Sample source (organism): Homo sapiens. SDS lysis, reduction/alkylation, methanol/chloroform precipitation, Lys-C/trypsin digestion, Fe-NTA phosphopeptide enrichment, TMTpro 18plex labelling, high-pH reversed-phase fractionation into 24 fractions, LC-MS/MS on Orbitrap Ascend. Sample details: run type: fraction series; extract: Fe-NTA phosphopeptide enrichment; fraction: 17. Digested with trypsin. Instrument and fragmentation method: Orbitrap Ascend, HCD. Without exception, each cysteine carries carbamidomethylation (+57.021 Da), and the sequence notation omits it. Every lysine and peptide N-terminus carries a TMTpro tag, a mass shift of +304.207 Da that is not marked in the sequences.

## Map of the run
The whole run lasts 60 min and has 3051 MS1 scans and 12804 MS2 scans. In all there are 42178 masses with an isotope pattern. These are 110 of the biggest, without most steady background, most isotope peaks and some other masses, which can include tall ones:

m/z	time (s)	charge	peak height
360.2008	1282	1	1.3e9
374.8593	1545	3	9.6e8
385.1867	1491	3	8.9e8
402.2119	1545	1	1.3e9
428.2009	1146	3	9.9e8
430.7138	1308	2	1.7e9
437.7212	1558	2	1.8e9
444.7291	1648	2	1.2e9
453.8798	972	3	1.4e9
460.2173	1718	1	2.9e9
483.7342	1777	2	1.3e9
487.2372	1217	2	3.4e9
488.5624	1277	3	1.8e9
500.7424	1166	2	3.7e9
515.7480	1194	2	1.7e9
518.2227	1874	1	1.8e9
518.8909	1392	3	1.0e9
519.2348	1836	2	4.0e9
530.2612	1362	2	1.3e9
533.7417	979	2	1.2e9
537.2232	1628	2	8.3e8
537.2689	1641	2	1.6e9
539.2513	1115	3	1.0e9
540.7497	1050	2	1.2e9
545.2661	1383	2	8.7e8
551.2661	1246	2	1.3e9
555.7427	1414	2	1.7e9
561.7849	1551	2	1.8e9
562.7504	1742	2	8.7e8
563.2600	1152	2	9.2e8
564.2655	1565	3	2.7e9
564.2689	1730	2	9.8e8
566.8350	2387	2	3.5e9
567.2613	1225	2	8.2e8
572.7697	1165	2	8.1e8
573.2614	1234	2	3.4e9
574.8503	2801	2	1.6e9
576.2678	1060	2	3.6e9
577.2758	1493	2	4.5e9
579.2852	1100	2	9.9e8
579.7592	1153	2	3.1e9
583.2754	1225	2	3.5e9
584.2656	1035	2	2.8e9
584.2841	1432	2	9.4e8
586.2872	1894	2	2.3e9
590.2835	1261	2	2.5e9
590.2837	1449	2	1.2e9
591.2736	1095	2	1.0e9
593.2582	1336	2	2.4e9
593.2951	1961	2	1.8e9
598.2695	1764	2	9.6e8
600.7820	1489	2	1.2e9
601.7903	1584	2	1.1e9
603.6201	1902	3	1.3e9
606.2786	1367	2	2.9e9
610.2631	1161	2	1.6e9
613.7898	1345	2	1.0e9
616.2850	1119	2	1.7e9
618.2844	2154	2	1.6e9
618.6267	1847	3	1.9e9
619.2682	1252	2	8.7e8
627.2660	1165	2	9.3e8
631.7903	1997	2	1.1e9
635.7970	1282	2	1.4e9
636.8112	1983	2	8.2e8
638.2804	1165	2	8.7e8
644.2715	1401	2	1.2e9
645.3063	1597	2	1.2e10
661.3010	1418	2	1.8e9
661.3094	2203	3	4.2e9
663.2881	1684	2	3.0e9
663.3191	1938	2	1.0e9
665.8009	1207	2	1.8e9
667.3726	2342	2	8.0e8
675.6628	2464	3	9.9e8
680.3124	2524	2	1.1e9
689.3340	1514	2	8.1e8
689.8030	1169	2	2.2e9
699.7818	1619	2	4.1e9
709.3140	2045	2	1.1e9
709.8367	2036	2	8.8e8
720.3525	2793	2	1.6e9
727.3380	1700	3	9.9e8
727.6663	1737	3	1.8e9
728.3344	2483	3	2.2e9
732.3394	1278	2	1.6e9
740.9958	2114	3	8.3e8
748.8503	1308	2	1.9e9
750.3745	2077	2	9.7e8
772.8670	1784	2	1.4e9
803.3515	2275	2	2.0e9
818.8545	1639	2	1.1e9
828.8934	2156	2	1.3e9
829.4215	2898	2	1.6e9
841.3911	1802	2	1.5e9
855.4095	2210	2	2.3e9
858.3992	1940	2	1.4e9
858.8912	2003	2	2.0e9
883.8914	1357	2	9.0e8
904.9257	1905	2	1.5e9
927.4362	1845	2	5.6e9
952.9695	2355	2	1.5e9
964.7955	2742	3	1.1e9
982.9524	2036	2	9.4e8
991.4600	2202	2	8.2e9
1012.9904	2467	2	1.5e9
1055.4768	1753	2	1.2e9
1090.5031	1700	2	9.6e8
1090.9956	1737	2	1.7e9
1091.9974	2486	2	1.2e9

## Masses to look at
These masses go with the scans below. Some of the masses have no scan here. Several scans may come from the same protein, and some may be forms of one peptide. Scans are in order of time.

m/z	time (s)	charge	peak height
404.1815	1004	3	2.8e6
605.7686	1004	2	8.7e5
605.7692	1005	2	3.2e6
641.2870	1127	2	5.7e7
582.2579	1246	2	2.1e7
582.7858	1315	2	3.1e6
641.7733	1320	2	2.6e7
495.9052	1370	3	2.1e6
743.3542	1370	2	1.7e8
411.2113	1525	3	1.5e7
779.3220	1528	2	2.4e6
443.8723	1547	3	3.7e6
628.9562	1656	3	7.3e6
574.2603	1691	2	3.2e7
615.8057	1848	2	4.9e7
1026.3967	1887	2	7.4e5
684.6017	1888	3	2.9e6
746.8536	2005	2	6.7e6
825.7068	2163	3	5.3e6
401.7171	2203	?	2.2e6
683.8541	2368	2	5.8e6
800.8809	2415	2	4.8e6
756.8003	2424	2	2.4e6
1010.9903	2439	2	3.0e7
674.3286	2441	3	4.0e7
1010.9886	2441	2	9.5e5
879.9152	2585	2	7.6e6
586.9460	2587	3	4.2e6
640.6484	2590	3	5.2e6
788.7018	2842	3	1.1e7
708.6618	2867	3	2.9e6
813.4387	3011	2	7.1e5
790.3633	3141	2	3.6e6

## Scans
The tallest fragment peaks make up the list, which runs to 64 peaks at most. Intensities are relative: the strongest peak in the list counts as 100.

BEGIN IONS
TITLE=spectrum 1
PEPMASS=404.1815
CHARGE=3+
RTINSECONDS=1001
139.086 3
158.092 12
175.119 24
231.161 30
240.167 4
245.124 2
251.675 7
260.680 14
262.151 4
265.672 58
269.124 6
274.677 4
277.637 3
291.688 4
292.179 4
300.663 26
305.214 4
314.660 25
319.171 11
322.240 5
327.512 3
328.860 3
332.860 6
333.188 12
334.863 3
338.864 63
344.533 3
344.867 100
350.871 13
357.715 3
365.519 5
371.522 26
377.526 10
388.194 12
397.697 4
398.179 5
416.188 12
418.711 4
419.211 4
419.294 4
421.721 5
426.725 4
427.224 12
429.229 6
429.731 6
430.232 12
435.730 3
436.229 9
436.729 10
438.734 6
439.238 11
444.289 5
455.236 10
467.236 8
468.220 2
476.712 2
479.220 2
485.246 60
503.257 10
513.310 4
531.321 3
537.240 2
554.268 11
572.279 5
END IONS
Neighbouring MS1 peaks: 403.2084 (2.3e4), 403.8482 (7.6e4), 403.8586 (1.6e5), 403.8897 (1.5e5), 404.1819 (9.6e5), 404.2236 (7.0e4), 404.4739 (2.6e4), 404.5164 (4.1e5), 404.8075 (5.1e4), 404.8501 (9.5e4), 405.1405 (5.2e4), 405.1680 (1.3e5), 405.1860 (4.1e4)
Candidates:
  RS(+79.97)PS(+79.97)GSR [0.99]
Source protein: U2 snRNP-associated SURP motif-containing protein (U2SURP, O15042) (or a close relative)
Ion assignments: y5-H3PO4 at 485.25; b2-H3PO4 2+ at 265.67; b1 2+ at 231.16; precursor-H3PO4 3+ at 371.52; b2 2+ at 314.66; y1 at 175.12; y1-NH3 at 158.09; y4-H3PO4 at 388.19; y3 at 319.17; precursor-H2O 3+ at 398.18; b4-H3PO4 2+ at 397.70; cleaved tag at 305.21; y2 at 262.15; y2-NH3 at 245.12

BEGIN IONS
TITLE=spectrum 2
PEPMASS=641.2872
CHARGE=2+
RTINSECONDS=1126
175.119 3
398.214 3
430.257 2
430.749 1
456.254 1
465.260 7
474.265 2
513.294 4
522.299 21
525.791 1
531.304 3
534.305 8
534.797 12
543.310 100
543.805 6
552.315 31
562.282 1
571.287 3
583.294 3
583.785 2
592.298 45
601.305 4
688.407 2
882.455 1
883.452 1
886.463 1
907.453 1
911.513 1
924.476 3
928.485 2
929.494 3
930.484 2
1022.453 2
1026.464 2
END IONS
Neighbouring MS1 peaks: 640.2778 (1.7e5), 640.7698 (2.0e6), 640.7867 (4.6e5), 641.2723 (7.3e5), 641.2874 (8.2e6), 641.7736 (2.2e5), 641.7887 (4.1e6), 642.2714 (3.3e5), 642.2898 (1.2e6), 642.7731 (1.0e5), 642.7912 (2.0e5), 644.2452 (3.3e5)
Candidates:
  S(+79.97)ASRPGS(+79.97)R [0.55]
  SAS(+79.97)RPGS(+79.97)R [0.30]
These differ only in where the modification sits.
Source protein: Microtubule-actin cross-linking factor 1, isoforms 1/2/3/4/5 (MACF1, Q9UPN3)
Ion assignments, assuming the first: precursor-H3PO4 2+ at 592.30; y4-H3PO4 at 398.21; y1 at 175.12; b4-H3PO4 at 688.41; b5 at 883.45

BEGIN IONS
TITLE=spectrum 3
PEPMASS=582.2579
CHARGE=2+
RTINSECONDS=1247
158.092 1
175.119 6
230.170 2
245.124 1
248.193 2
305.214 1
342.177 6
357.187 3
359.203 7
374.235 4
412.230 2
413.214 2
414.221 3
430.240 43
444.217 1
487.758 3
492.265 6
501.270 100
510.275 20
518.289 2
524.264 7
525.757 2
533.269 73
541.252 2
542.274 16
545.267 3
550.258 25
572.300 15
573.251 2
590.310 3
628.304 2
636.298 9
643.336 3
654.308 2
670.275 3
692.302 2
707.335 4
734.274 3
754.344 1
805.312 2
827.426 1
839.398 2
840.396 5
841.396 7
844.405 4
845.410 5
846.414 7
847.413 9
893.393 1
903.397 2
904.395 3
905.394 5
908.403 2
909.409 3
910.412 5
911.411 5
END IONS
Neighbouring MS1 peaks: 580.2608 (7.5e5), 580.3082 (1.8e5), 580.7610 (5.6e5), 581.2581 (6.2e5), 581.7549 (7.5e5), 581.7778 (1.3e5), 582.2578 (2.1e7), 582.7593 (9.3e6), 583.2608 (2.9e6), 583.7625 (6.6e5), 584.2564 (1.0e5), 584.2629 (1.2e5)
Candidates:
  S(+79.97)M(+15.99)DAPSR [0.99]
Source protein: U2 snRNP-associated SURP motif-containing protein (U2SURP, O15042)
Ion assignments: precursor-H3PO4 2+ at 533.27; y4 at 430.24; precursor-CH4SO 2+ at 550.26; b3-H3PO4 at 636.30; y3 at 359.20; y3-NH3 at 342.18; y1 at 175.12; b4-H3PO4 at 707.34; b3 at 734.27; b3-CH4SO at 670.28; y5 at 545.27; y6-CH4SO at 628.30; precursor-H2O 2+ at 573.25; y4-NH3 at 413.21; y4-H2O at 412.23; b4 at 805.31; y6 at 692.30; y2-NH3 at 245.12; cleaved tag at 305.21; a1 at 444.22; y1-NH3 at 158.09

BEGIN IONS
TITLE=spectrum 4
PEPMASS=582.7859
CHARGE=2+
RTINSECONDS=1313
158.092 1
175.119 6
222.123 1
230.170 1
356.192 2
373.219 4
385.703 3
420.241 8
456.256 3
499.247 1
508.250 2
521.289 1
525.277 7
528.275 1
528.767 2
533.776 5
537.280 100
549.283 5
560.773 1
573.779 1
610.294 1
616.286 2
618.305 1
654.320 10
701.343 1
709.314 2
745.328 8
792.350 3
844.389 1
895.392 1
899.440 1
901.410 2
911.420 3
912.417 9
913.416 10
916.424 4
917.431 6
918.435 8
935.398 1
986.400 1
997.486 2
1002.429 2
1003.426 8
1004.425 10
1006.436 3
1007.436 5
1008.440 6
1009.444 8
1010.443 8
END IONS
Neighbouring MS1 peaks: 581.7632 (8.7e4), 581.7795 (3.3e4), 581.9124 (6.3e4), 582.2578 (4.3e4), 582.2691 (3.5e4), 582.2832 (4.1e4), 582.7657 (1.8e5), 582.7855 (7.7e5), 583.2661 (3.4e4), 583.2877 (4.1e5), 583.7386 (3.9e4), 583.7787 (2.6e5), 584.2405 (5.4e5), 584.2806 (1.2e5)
Candidates:
  DECT(-18.01)PTR [0.90]
Source protein: U2 snRNP-associated SURP motif-containing protein (U2SURP, O15042)
Ion assignments: y6 at 745.33; b1 at 420.24; y1 at 175.12; b2 at 549.28; y3 at 373.22; b4 at 792.35; y4 at 456.26; y3-NH3 at 356.19; y5 at 616.29; b3 at 709.31; y1-NH3 at 158.09; a2 at 521.29; precursor-H2O 2+ at 573.78

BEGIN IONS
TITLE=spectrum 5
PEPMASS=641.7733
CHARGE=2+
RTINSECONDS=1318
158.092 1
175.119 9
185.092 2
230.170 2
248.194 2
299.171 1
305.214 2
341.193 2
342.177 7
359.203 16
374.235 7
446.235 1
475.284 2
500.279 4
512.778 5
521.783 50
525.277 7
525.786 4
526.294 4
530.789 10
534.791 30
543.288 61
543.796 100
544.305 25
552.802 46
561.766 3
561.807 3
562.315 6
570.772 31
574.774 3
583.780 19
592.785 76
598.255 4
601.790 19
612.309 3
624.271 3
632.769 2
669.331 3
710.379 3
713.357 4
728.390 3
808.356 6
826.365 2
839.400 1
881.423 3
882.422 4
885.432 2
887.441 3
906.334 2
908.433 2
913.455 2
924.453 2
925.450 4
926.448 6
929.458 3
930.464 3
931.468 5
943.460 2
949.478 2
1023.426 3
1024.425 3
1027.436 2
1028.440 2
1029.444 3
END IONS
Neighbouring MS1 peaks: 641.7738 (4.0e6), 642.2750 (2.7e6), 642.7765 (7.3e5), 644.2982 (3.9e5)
Candidates:
  S(+79.97)TS(+79.97)PSPSR [0.95]
  S(+79.97)TSPS(+79.97)PSR [0.05]
These differ only in where the modification sits.
Source protein: U2 snRNP-associated SURP motif-containing protein (U2SURP, O15042) (or a close relative)
Ion assignments, assuming the first: precursor-H3PO4 2+ at 592.79; y5 at 543.29; y3 at 359.20; y1 at 175.12; y3-NH3 at 342.18; y5-H2O at 525.28; y7-H3PO4 at 713.36; y6-H3PO4 at 612.31; b5-H2O at 906.33; precursor-H2O 2+ at 632.77; b2-H3PO4 at 475.28; cleaved tag at 305.21; b5-H3PO4 at 826.37; y3-H2O at 341.19; y4 at 446.24; y1-NH3 at 158.09

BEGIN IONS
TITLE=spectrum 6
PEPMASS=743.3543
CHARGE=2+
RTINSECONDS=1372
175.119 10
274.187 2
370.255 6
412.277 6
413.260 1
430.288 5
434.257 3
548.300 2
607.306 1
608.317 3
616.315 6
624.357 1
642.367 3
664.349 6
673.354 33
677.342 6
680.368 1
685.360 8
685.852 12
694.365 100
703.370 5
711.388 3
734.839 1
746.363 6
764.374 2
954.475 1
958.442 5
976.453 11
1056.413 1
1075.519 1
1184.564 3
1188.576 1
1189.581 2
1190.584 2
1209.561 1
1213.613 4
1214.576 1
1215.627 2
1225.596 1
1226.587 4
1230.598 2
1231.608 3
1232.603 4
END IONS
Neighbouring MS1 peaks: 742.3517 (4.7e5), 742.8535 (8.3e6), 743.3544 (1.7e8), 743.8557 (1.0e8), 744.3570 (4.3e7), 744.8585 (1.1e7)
Candidates:
  ENES(+79.97)PDVRR [0.99]
Source protein: THO complex subunit 1 (THOC1, Q96FV9)
Ion assignments: precursor-H3PO4 2+ at 694.37; y1 at 175.12; b4-H3PO4 at 746.36; y3-H2O at 412.28; b3 at 677.34; y3 at 430.29; b6-H3PO4 at 958.44; b8-H3PO4 at 1213.61; b1 at 434.26; y6-H3PO4 at 711.39; y5 at 642.37; b2 at 548.30; y8-H3PO4 at 954.48; b6 at 1056.41; y3-NH3 at 413.26; b8-H3PO4 2+ at 607.31; precursor-NH3 2+ at 734.84; y5-H2O at 624.36

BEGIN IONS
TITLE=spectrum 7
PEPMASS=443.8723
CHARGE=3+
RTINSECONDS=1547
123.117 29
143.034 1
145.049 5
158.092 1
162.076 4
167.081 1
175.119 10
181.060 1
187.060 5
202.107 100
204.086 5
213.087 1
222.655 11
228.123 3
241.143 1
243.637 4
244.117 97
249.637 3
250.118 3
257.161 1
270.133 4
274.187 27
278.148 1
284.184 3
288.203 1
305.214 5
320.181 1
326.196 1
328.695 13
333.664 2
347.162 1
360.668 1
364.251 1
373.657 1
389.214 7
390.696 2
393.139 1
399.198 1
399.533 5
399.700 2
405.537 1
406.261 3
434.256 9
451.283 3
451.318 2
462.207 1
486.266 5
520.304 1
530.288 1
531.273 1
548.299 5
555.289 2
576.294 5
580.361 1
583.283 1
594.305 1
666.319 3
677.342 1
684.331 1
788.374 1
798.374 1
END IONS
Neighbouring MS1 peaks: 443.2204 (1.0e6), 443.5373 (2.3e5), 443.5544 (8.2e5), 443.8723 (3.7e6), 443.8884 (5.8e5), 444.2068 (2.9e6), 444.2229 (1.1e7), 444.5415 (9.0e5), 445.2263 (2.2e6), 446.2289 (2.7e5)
Against scan 6, this peptide measures about 156.10 Da lighter. The peaks in common include scan 6's b1, b2, b3 and y1. Moved by the same mass: scan 6's y3 to 274.19 (y2 here), y5 to 486.27 (y4 here).
Candidates:
  ENES(+79.97)PDVR [0.99]
Source protein: THO complex subunit 1 (THOC1, Q96FV9)
Ion assignments: y2 at 274.19; y1 at 175.12; b1 at 434.26; y3 at 389.21; b2 at 548.30; y4 at 486.27; cleaved tag at 305.21; y4 2+ at 243.64; a1 at 406.26; y5-H3PO4 at 555.29; y1-NH3 at 158.09; y6-H3PO4 at 684.33; y2-NH3 at 257.16; y5-H3PO4 2+ at 278.15; y7-H3PO4 at 798.37; b2-NH3 at 531.27; b2-H2O at 530.29; b3 at 677.34; a2 at 520.30

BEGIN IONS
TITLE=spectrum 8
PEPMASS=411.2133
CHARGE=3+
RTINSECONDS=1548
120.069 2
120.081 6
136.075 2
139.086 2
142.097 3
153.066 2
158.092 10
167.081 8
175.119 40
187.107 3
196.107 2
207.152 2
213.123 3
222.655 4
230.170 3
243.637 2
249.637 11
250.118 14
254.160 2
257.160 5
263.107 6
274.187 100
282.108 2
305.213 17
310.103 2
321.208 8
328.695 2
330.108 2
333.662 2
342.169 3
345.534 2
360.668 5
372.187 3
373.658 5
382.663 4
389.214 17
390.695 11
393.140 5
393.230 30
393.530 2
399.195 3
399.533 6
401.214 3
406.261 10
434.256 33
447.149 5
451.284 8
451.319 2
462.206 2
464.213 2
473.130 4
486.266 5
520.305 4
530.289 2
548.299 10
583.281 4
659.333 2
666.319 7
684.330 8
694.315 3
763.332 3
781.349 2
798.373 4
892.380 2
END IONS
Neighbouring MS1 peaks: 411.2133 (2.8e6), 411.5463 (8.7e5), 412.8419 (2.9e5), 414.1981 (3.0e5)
Against scan 7, this peptide measures about 97.98 Da lighter. The peaks in common include scan 7's b1, b2, y1, y2, y3, y4 and y4 2+.
Candidates:
  ENES(-18.01)PDVR [0.80]
  ENE(-18.01)SPDVR [0.10]
These differ only in where the modification sits.
Source protein: THO complex subunit 1 (THOC1, Q96FV9)
Ion assignments, assuming the first: y2 at 274.19; y1 at 175.12; b1 at 434.26; cleaved tag at 305.21; y3 at 389.21; b2 at 548.30; a1 at 406.26; y1-NH3 at 158.09; internal S(-18.01)P at 167.08; y6 at 684.33; y6-H2O at 666.32; y2-NH3 at 257.16; y4 at 486.27; a2 at 520.31; y7 at 798.37; y3-NH3 at 372.19; b2-H2O at 530.29; internal S(-18.01)P-CO at 139.09; y4 2+ at 243.64; y6-H2O 2+ at 333.66; y7-NH3 at 781.35; b3-H2O at 659.33; internal S(-18.01)PD at 282.11

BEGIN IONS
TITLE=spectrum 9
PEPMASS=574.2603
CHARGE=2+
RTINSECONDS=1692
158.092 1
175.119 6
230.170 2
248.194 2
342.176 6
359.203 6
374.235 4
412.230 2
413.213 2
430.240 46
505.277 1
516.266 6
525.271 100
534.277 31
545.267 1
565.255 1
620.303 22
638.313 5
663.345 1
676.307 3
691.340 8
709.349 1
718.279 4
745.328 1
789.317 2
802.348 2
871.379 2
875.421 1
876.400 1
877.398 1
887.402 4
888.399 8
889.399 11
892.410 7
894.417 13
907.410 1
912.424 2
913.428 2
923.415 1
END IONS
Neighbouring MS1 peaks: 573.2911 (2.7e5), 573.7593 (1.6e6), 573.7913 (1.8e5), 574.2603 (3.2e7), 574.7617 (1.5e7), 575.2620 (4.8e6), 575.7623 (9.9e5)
Against scan 3, the neutral mass is about 16.00 Da lighter. Recurring here: that scan's y1, y3, y4 and y5. Moved by the same mass: scan 3's b3 to 718.28, b4 to 789.32, y6 to 676.31.
Candidates:
  S(+79.97)MDAPSR [0.99]
Source protein: U2 snRNP-associated SURP motif-containing protein (U2SURP, O15042)
Ion assignments: precursor-H3PO4 2+ at 525.27; y4 at 430.24; b3-H3PO4 at 620.30; b4-H3PO4 at 691.34; y1 at 175.12; y3-NH3 at 342.18; y3 at 359.20; b3 at 718.28; y6 at 676.31; b4 at 789.32; y4-NH3 at 413.21; y4-H2O at 412.23; y5 at 545.27; b6-H3PO4 at 875.42; precursor-H2O 2+ at 565.26; y1-NH3 at 158.09; b2-H3PO4 at 505.28

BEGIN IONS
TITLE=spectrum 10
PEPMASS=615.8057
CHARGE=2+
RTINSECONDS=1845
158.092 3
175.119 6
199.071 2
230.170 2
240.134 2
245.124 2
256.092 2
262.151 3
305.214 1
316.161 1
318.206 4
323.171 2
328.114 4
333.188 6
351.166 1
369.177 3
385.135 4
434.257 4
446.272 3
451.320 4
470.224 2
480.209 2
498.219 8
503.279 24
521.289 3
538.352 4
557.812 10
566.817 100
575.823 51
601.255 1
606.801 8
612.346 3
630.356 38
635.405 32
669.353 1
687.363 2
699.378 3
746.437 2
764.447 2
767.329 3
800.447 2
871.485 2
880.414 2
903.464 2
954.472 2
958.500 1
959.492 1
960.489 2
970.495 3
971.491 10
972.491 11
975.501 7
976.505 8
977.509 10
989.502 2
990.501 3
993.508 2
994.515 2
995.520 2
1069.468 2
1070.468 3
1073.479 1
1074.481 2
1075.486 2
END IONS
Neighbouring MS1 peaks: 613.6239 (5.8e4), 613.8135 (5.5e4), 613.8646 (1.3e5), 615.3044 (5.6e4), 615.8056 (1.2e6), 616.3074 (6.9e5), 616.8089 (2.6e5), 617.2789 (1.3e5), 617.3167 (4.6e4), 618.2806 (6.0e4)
Candidates:
  ES(+79.97)PSLASR [0.99]
Source protein: Ataxin-2-like protein (ATXN2L, Q8WWM7)
Ion assignments: precursor-H3PO4 2+ at 566.82; y6 at 630.36; b2-H3PO4 at 503.28; precursor-H2O 2+ at 606.80; y1 at 175.12; y3 at 333.19; b1 at 434.26; b4-H2O at 767.33; y7-H3PO4 at 699.38; y4 at 446.27; y2 at 262.15; y6-H2O at 612.35; y1-NH3 at 158.09; y2-NH3 at 245.12; b6-H3PO4 at 871.49; b5-H2O at 880.41; b5-H3PO4 at 800.45; b4-H3PO4 at 687.36; cleaved tag at 305.21; y3-NH3 at 316.16; b2 at 601.26

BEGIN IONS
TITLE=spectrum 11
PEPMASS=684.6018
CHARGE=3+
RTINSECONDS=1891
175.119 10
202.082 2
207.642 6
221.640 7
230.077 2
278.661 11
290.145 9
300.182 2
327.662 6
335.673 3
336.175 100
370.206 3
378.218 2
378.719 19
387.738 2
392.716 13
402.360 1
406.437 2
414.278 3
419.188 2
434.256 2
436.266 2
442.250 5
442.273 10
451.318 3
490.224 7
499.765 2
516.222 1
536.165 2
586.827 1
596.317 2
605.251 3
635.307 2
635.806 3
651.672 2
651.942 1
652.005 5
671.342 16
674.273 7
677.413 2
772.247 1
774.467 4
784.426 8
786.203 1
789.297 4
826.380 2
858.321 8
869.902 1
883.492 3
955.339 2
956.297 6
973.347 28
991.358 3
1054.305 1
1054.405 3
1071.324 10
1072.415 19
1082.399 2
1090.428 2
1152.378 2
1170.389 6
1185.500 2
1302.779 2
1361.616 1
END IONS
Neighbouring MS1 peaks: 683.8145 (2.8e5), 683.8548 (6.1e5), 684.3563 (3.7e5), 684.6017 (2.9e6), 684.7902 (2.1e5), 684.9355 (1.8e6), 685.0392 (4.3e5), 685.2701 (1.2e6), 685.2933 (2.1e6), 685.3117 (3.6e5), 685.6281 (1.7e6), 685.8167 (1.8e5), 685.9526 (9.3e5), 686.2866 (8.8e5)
Candidates:
  HNDIVDS(+79.97)DS(+79.97)DAEDR [0.99]
Source protein: Nucleolar protein 14 (NOP14, P78316)
Ion assignments: b3 2+ at 336.18; b3 at 671.34; b4 2+ at 392.72; b2 2+ at 278.66; y1 at 175.12; y9-H3PO4 at 1071.32; b1 at 442.27; y2 at 290.15; b4 at 784.43; y4 at 490.22; y6-H3PO4 at 674.27; b1 2+ at 221.64; y10-H3PO4 at 1170.39; b3-NH3 2+ at 327.66; y8-H3PO4 at 956.30; b5 2+ at 442.25; y7-H3PO4 at 789.30; a1 at 414.28; b5 at 883.49; y5 at 605.25; b6 2+ at 499.77; y3 at 419.19; internal ND at 230.08; y9-H3PO4 2+ at 536.17; internal ND-CO at 202.08; y6 at 772.25; precursor-H3PO4 3+ at 651.94

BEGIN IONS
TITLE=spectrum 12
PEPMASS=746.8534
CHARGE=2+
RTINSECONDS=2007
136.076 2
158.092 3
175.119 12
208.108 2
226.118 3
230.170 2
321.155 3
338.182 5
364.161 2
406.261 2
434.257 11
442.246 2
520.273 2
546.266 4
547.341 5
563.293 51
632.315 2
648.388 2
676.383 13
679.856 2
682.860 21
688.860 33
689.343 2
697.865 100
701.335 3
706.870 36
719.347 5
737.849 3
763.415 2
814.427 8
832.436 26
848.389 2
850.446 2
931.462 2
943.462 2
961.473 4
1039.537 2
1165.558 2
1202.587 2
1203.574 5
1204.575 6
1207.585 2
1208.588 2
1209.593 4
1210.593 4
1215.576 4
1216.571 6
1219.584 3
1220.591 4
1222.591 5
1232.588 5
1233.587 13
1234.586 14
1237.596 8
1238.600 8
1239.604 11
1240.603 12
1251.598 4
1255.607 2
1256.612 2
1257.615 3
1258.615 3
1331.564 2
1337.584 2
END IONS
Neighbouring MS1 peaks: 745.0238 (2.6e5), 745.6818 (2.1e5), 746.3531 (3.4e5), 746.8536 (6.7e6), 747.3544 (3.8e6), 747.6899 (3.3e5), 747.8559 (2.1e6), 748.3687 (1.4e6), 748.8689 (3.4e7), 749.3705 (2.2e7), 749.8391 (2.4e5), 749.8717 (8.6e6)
Candidates:
  EIESS(+79.97)PQYR [0.99]
Source protein: Ataxin-2-like protein (ATXN2L, Q8WWM7)
Ion assignments: precursor-H3PO4 2+ at 697.87; y4 at 563.29; b5-H3PO4 at 832.44; b3 at 676.38; y1 at 175.12; b1 at 434.26; b2 at 547.34; y6-H3PO4 at 719.35; y2 at 338.18; y8-H3PO4 at 961.47; y4-NH3 at 546.27; internal PQ at 226.12; precursor-H2O 2+ at 737.85; y2-NH3 at 321.16; y1-NH3 at 158.09; b4 at 763.42; a1 at 406.26; immonium Y at 136.08; y7-H3PO4 at 848.39; a3 at 648.39; y5-H3PO4 at 632.32

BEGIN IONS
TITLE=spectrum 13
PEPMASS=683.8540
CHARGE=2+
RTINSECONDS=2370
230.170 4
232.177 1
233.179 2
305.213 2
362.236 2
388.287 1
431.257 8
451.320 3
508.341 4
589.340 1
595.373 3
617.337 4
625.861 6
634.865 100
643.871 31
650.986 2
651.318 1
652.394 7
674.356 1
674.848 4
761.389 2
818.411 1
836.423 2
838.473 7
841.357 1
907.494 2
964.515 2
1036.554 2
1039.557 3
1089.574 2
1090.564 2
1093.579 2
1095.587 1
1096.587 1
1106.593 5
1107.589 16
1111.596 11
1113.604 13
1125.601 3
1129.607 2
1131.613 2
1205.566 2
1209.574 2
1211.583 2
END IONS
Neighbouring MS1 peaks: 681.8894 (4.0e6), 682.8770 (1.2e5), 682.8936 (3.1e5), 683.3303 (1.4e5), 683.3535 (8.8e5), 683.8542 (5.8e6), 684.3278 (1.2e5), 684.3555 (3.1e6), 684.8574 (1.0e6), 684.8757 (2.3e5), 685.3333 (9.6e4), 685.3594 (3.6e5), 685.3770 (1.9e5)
Candidates:
  GS(+79.97)WGSGK [0.99]
Source protein: Rho GTPase-activating protein 21 (ARHGAP21, Q5T5U3)
Ion assignments: precursor-H3PO4 2+ at 634.87; b2-H3PO4 at 431.26; y5 at 838.47; y4 at 652.39; precursor-H2O 2+ at 674.85; b3-H3PO4 at 617.34; y2 at 508.34; y3 at 595.37; y1 at 451.32; y6-H3PO4 at 907.49; cleaved tag at 305.21; b1 at 362.24; b5-H3PO4 at 761.39; b4-H3PO4 at 674.36; b6-H3PO4 at 818.41; b5-H2O at 841.36

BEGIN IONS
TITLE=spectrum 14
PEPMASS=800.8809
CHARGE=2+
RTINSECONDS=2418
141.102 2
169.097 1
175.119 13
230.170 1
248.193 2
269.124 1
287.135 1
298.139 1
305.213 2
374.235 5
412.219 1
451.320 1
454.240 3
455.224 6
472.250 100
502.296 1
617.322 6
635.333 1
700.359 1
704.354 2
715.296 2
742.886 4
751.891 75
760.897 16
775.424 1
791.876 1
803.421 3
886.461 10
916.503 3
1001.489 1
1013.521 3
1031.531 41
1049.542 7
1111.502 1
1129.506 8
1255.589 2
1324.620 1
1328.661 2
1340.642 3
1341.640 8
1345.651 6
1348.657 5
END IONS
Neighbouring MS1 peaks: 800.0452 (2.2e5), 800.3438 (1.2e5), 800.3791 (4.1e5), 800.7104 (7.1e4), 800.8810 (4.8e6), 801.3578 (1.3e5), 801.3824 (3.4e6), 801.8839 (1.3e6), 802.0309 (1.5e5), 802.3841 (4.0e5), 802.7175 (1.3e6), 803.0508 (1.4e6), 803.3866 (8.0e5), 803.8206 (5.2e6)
Candidates:
  S(+79.97)QDSVLDPAER [0.99]
Source protein: Microtubule-actin cross-linking factor 1, isoforms 1/2/3/4/5 (MACF1, Q9UPN3)
Ion assignments: y4 at 472.25; precursor-H3PO4 2+ at 751.89; b7-H3PO4 at 1031.53; y1 at 175.12; y8 at 886.46; b7 at 1129.51; b3-H3PO4 at 617.32; y4-NH3 at 455.22; b5-H3PO4 at 803.42; y4-H2O at 454.24; b6-H3PO4 at 916.50; cleaved tag at 305.21; b4-H3PO4 at 704.35; internal PA-CO at 141.10; b3 at 715.30; b10-H3PO4 at 1328.66; b2-H3PO4 at 502.30; y6 at 700.36; internal PAE at 298.14; internal PA at 169.10; precursor-H2O 2+ at 791.88; y2-NH3 at 287.14; b7-H2O at 1111.50; y9 at 1001.49

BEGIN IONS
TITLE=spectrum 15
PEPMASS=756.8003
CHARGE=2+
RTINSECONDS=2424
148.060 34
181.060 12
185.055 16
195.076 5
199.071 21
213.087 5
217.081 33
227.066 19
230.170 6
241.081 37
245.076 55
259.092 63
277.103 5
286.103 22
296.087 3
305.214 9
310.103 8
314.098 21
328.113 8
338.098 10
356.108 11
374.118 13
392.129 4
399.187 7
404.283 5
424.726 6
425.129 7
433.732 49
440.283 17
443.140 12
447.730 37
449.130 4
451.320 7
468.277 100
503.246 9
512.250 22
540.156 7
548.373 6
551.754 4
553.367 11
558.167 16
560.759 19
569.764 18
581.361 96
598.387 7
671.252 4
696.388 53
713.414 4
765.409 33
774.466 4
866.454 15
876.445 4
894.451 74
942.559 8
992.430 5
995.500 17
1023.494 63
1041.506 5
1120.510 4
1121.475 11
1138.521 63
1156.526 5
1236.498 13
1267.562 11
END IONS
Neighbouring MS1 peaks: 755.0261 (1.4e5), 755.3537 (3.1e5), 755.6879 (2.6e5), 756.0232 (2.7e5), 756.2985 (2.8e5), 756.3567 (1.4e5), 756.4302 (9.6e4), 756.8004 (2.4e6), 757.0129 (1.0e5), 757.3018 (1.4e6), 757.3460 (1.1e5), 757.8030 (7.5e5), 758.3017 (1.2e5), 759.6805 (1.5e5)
Candidates:
  YLDS(+79.97)EEDEE [0.99]
Source protein: Interferon alpha-inducible protein 6 (IFI6, P09912)
Ion assignments: b1 at 468.28; b2 at 581.36; b5-H3PO4 at 894.45; b6-H3PO4 at 1023.49; y2-H2O at 259.09; b7-H3PO4 at 1138.52; internal ED at 245.08; b3 at 696.39; y1 at 148.06; b4-H3PO4 at 765.41; internal ED-CO at 217.08; internal ED-H2O at 227.07; a1 at 440.28; b7 at 1236.50; y3-H2O at 374.12; b8-H3PO4 at 1267.56; b6 at 1121.48; a2 at 553.37; cleaved tag at 305.21; b5 at 992.43; y2 at 277.10; y3 at 392.13

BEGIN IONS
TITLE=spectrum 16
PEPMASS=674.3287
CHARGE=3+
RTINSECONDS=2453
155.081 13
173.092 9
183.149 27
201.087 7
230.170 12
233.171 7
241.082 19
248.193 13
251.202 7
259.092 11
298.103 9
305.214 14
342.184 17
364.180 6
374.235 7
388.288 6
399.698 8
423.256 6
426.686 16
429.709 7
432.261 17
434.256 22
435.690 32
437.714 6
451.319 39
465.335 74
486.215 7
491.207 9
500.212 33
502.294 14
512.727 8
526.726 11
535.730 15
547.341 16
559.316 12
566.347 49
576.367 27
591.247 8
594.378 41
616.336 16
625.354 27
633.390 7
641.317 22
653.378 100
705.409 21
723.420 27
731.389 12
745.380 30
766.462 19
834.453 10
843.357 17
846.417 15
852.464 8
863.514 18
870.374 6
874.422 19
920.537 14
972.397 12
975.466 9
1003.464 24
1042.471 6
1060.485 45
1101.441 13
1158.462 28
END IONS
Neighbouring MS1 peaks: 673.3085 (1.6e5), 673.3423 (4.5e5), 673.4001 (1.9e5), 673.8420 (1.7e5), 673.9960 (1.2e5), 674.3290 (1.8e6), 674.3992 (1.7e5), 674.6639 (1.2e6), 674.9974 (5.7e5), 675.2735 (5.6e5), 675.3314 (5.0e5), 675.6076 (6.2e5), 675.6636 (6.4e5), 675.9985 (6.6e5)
Candidates:
  S(+79.97)QGGEEEGPLSDK [0.99]
Source protein: Repressor of RNA polymerase III transcription MAF1 homolog (MAF1, Q9H063)
Ion assignments: y3 at 653.38; y2 at 566.35; b8-H3PO4 at 1060.49; y1 at 451.32; b5-H3PO4 at 745.38; b8 at 1158.46; b7-H3PO4 at 1003.46; internal EE-H2O at 241.08; b6-H3PO4 at 874.42; y4 at 766.46; y5 at 863.51; b5 at 843.36; y5 2+ at 432.26; b4-H3PO4 at 616.34; b2-H3PO4 at 502.29; cleaved tag at 305.21; y6 at 920.54; internal GP at 155.08; b7 at 1101.44; b3-H3PO4 at 559.32; b6 at 972.40; internal EE at 259.09; y5-H2O 2+ at 423.26

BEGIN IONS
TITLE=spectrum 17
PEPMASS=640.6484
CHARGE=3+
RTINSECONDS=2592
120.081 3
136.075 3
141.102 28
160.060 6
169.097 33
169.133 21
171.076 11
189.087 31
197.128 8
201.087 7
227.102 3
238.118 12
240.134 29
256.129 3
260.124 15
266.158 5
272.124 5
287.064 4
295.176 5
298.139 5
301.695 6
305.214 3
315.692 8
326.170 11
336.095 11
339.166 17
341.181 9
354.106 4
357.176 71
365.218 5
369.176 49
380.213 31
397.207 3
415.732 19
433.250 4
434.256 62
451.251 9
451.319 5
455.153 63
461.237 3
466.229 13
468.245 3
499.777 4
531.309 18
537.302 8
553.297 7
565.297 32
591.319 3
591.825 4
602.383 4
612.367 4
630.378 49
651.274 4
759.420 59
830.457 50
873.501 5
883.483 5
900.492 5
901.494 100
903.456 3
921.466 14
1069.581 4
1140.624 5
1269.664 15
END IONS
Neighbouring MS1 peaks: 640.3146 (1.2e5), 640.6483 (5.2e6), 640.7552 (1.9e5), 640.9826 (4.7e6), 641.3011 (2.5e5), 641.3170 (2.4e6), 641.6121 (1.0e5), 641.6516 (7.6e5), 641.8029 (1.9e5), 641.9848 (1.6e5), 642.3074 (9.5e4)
Candidates:
  EPVEAAPAAEPVPAS(+79.97)T [0.75]
  EPVEAAPAAEPVPAST(+79.97) [0.20]
These differ only in where the modification sits.
Source protein: ATP-dependent Clp protease proteolytic subunit, mitochondrial (CLPP, Q16740)
Ion assignments, assuming the first: b6 at 901.49; y4-H3PO4 at 357.18; y4 at 455.15; b1 at 434.26; b4 at 759.42; b5 at 830.46; internal EAAP at 369.18; b3 at 630.38; internal AP at 169.10; internal PVEAAP at 565.30; y2-H3PO4 at 189.09; internal AAP at 240.13; internal AP-CO at 141.10; internal PV-CO at 169.13; b2 at 531.31; y3-H3PO4 at 260.12; b10 at 1269.66; y10-H3PO4 at 921.47; internal PAAEP at 466.23; internal PAS(+79.97) at 336.10; internal PVE at 326.17; internal PV at 197.13; internal EA at 201.09; y6-H3PO4 at 553.30; b9 at 1140.62; internal AEP at 298.14; a6 at 873.50; b6-H2O at 883.48; internal PVPA at 365.22; internal EAA at 272.12; b3-H2O at 612.37; y6 at 651.27; b8 at 1069.58; a3 at 602.38; y2 at 287.06; internal PVEA at 397.21; cleaved tag at 305.21; internal PVEAA at 468.25; internal EP at 227.10

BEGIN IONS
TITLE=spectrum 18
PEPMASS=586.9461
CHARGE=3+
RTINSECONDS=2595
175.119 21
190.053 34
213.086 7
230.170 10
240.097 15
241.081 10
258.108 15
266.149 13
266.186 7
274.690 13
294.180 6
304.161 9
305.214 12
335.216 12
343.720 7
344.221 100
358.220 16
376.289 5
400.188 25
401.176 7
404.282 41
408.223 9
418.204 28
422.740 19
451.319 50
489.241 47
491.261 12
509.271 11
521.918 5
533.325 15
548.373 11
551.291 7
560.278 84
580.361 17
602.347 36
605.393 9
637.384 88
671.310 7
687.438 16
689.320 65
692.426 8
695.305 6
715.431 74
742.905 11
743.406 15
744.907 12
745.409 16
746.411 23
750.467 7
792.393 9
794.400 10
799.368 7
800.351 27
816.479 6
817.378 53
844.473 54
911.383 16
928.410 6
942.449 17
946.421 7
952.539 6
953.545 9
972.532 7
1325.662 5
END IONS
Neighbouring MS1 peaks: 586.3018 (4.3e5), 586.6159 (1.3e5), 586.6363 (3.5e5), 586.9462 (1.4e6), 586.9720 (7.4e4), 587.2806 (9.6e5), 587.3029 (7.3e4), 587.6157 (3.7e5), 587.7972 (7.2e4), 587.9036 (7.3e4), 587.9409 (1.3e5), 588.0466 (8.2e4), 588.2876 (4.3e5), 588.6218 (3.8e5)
Candidates:
  VES(+79.97)LEQEAANER [0.99]
Source protein: Amyloid-beta precursor protein (APP, P05067)
Ion assignments: y5 at 560.28; b4-H3PO4 at 715.43; y6 at 689.32; b5-H3PO4 at 844.47; y7 at 817.38; y4 at 489.24; b1 at 404.28; b3-H3PO4 at 602.35; y3 at 418.20; y7-NH3 at 800.35; y1 at 175.12; b5 at 942.45; internal EQ-H2O at 240.10; b2 at 533.33; internal EQ at 258.11; cleaved tag at 305.21; y2 at 304.16; y6-H2O at 671.31; y8 at 946.42; y3-NH3 at 401.18; b6-H3PO4 at 972.53; y7-H2O at 799.37; y8-H2O at 928.41; a1 at 376.29

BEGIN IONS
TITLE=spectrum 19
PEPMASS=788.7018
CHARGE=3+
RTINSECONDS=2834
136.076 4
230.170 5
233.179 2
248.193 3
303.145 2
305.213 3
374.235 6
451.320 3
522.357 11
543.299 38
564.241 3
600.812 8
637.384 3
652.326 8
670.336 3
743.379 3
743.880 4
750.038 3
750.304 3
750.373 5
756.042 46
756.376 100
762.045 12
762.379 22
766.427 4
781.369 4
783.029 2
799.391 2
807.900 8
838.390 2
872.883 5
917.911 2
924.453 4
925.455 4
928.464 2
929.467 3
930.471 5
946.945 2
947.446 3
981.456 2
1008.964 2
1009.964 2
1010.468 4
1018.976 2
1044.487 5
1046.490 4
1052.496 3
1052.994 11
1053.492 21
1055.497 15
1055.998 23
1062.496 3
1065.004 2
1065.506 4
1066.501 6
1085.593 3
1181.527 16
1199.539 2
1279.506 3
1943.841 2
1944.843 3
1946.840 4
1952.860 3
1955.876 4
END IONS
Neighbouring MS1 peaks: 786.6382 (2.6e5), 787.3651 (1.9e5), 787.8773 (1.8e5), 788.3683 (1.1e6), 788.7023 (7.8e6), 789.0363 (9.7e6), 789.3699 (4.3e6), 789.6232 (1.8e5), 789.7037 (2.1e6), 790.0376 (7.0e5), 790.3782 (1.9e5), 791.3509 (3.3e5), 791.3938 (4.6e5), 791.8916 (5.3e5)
Candidates:
  S(+79.97)YDEGLDDYREDAK [0.99]
Source protein: Rho GTPase-activating protein 21 (ARHGAP21, Q5T5U3)
Ion assignments: precursor-H3PO4 3+ M+1 at 756.38; precursor-H3PO4 3+ at 756.04; y6 2+ at 543.30; b8-H3PO4 at 1181.53; y2 at 522.36; b3-H3PO4 at 652.33; y7 2+ at 600.81; y11 2+ at 807.90; b7-H3PO4 at 1066.50; b12-H3PO4 2+ at 872.88; y10 2+ M+1 at 743.88; y4 at 766.43; immonium Y at 136.08; b4-H3PO4 at 781.37; internal DYRE at 564.24; y10 2+ at 743.38; y13 2+ M+1 at 947.45; y3 at 637.38; y1 at 451.32; y6 at 1085.59; b3 at 750.30; cleaved tag at 305.21; b8 at 1279.51; y11-NH3 2+ at 799.39; precursor-NH3 3+ at 783.03; y13 2+ at 946.95; b5-H3PO4 at 838.39

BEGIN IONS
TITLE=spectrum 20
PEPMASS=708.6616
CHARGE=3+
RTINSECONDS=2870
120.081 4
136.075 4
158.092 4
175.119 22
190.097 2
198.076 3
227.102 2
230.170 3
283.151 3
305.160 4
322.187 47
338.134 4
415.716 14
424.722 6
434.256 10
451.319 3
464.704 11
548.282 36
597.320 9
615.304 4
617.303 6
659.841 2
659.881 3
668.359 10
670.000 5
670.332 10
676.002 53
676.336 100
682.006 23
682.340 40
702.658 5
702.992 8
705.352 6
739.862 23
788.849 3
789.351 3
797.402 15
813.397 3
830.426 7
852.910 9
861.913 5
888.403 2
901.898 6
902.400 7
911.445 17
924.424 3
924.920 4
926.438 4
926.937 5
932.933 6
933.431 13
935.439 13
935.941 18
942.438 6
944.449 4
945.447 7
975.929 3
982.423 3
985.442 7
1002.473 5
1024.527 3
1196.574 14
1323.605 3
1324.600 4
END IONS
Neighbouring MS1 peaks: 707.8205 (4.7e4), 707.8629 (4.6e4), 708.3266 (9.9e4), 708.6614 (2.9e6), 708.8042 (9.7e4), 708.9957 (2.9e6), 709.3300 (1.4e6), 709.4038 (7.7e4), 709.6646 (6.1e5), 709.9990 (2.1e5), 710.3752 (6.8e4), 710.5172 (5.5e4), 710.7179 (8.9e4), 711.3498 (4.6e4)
Candidates:
  EYAENIGDGRS(+79.97)PEFR [0.99]
Source protein: Beta-catenin-like protein 1 (CTNNBL1, Q8WYA6)
Ion assignments: precursor-H3PO4 3+ M+1 at 676.34; precursor-H3PO4 3+ at 676.00; y2 at 322.19; y4 at 548.28; b11-H3PO4 2+ at 739.86; y1 at 175.12; b5 at 911.45; b4 at 797.40; y7-H3PO4 2+ at 415.72; b8 at 1196.57; y7 2+ at 464.70; b3 at 668.36; b1 at 434.26; b2 at 597.32; b13-H3PO4 2+ at 852.91; precursor-NH3 3+ at 702.99; b13 2+ M+1 at 902.40; y8-H3PO4 at 945.45; y7-H3PO4 at 830.43; b10 2+ at 705.35; y5-H3PO4 at 617.30; b13 2+ at 901.90; b14-H3PO4 2+ M+1 at 926.94; precursor-H2O 3+ at 702.66; y9-H3PO4 at 1002.47; immonium F at 120.08; immonium Y at 136.08; y11-H3PO4 2+ at 615.30; y2-NH3 at 305.16; y1-NH3 at 158.09; b14-H3PO4 2+ at 926.44; b11 2+ M+1 at 789.35; b6 at 1024.53; b11 2+ at 788.85; internal PE at 227.10

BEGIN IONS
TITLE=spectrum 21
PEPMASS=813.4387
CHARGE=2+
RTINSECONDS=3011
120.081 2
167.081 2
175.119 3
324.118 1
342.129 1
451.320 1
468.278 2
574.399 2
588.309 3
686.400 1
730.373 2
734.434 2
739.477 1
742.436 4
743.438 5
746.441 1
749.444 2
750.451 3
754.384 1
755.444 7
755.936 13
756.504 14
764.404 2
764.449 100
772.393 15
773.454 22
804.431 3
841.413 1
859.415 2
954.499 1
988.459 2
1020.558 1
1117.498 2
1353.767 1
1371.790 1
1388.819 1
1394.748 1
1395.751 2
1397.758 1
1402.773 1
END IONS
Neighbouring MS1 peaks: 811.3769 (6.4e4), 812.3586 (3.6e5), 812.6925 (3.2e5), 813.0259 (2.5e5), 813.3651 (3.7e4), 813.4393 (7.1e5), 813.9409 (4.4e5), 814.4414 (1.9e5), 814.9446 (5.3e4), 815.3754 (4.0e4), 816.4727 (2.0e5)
Candidates:
  LRLS(+79.97)PSPTSQR [0.99]
Source protein: Prelamin-A/C (LMNA, P02545)
Ion assignments: precursor-H3PO4 2+ at 764.45; y7 at 772.39; b4-H3PO4 at 756.50; y1 at 175.12; precursor-H2O 2+ at 804.43; y5 at 588.31; b2 at 574.40; y9-H3PO4 at 954.50; b6-H2O at 1020.56; y7-H2O at 754.38; y8-H3PO4 at 841.41; b10-H3PO4 at 1353.77

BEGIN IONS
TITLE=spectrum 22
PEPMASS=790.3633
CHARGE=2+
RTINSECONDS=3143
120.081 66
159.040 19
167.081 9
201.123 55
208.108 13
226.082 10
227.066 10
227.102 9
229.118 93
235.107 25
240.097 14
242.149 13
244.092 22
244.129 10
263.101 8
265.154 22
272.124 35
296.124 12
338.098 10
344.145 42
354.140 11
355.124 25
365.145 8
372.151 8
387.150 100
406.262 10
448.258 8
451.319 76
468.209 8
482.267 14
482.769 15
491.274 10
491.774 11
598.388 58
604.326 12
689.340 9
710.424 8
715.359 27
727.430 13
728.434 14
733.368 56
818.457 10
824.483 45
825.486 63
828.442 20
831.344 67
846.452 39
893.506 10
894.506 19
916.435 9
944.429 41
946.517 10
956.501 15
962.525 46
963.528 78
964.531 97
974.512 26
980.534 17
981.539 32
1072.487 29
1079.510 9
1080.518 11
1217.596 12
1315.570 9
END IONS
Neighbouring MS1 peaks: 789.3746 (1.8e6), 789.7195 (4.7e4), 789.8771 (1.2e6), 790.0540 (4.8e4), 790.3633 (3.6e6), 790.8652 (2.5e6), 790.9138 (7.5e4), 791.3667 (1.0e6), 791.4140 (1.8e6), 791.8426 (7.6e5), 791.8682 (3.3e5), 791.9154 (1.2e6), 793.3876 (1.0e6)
Candidates:
  TS(+79.97)EELQQDFV [0.99]
Source protein: Interferon alpha/beta receptor 1 (IFNAR1, P17181)
Ion assignments: b4 at 831.34; immonium F at 120.08; b4-H3PO4 at 733.37; b5 at 944.43; b5-H3PO4 at 846.45; b6 at 1072.49; b6-H3PO4 at 974.51; y2 at 265.15; b8-H3PO4 at 1217.60; b3-H3PO4 at 604.33; b1 at 406.26; b8 at 1315.57; a5 at 916.44; internal QQD at 372.15

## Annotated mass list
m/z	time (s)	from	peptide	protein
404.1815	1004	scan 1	RS(+79.97)PS(+79.97)GSR	U2SURP (or a close relative)
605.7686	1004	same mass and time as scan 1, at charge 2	RS(+79.97)PS(+79.97)GSR	U2SURP (or a close relative)
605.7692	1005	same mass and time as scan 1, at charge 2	RS(+79.97)PS(+79.97)GSR	U2SURP (or a close relative)
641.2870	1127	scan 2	S(+79.97)ASRPGS(+79.97)R (site uncertain)	MACF1
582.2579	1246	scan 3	S(+79.97)M(+15.99)DAPSR	U2SURP
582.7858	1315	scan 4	DECT(-18.01)PTR	U2SURP
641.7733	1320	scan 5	S(+79.97)TS(+79.97)PSPSR (site uncertain)	U2SURP (or a close relative)
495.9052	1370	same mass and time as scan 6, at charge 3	ENES(+79.97)PDVRR	THOC1
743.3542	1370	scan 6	ENES(+79.97)PDVRR	THOC1
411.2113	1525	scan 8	ENES(-18.01)PDVR (site uncertain)	THOC1
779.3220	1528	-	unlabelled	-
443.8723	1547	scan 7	ENES(+79.97)PDVR	THOC1
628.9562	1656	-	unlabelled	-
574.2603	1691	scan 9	S(+79.97)MDAPSR	U2SURP
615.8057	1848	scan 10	ES(+79.97)PSLASR	ATXN2L
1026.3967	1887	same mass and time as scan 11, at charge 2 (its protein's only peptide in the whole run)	HNDIVDS(+79.97)DS(+79.97)DAEDR	NOP14 (rests on one peptide)
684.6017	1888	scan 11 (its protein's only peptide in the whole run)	HNDIVDS(+79.97)DS(+79.97)DAEDR	NOP14 (rests on one peptide)
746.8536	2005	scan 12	EIESS(+79.97)PQYR	ATXN2L
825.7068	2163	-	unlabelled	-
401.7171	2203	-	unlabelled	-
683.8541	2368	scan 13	GS(+79.97)WGSGK	ARHGAP21
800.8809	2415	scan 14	S(+79.97)QDSVLDPAER	MACF1
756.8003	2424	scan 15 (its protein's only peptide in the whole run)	YLDS(+79.97)EEDEE	IFI6 (rests on one peptide)
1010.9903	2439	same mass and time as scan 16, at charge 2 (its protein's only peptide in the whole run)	S(+79.97)QGGEEEGPLSDK	MAF1 (rests on one peptide)
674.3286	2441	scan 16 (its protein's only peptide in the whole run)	S(+79.97)QGGEEEGPLSDK	MAF1 (rests on one peptide)
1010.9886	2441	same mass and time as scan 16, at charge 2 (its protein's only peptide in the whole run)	S(+79.97)QGGEEEGPLSDK	MAF1 (rests on one peptide)
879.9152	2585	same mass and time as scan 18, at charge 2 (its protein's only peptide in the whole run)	VES(+79.97)LEQEAANER	APP (rests on one peptide)
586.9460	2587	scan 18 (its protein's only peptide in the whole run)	VES(+79.97)LEQEAANER	APP (rests on one peptide)
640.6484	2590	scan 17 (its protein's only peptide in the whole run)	EPVEAAPAAEPVPAS(+79.97)T (site uncertain)	CLPP (rests on one peptide)
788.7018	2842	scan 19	S(+79.97)YDEGLDDYREDAK	ARHGAP21
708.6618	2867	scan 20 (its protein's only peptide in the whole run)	EYAENIGDGRS(+79.97)PEFR	CTNNBL1 (rests on one peptide)
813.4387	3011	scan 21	LRLS(+79.97)PSPTSQR	LMNA
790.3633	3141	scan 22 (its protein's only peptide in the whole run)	TS(+79.97)EELQQDFV	IFNAR1 (rests on one peptide)

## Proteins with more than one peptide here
- Scans 1, 3, 4, 5 and 9: 4 peptides of U2 snRNP-associated SURP motif-containing protein (U2SURP, O15042). These scans cover residues 244-250, 916-922, 930-937 and 984-990 of its 1029 residues. 2 of the peptides could also come from a close relative.
- Scans 2 and 14: 2 peptides of Microtubule-actin cross-linking factor 1, isoforms 1/2/3/4/5 (MACF1, Q9UPN3). These scans cover residues 57-67 and 7308-7315 of its 7388 residues.
- Scans 6, 7 and 8: 2 peptides of THO complex subunit 1 (THOC1, Q96FV9). These scans cover residues 557-565 of its 657 residues.
- Scans 10 and 12: 2 peptides of Ataxin-2-like protein (ATXN2L, Q8WWM7). These scans cover residues 302-310 and 338-345 of its 1075 residues.
- Scans 13 and 19: 2 peptides of Rho GTPase-activating protein 21 (ARHGAP21, Q5T5U3). These scans cover residues 881-894 and 1395-1401 of its 1958 residues.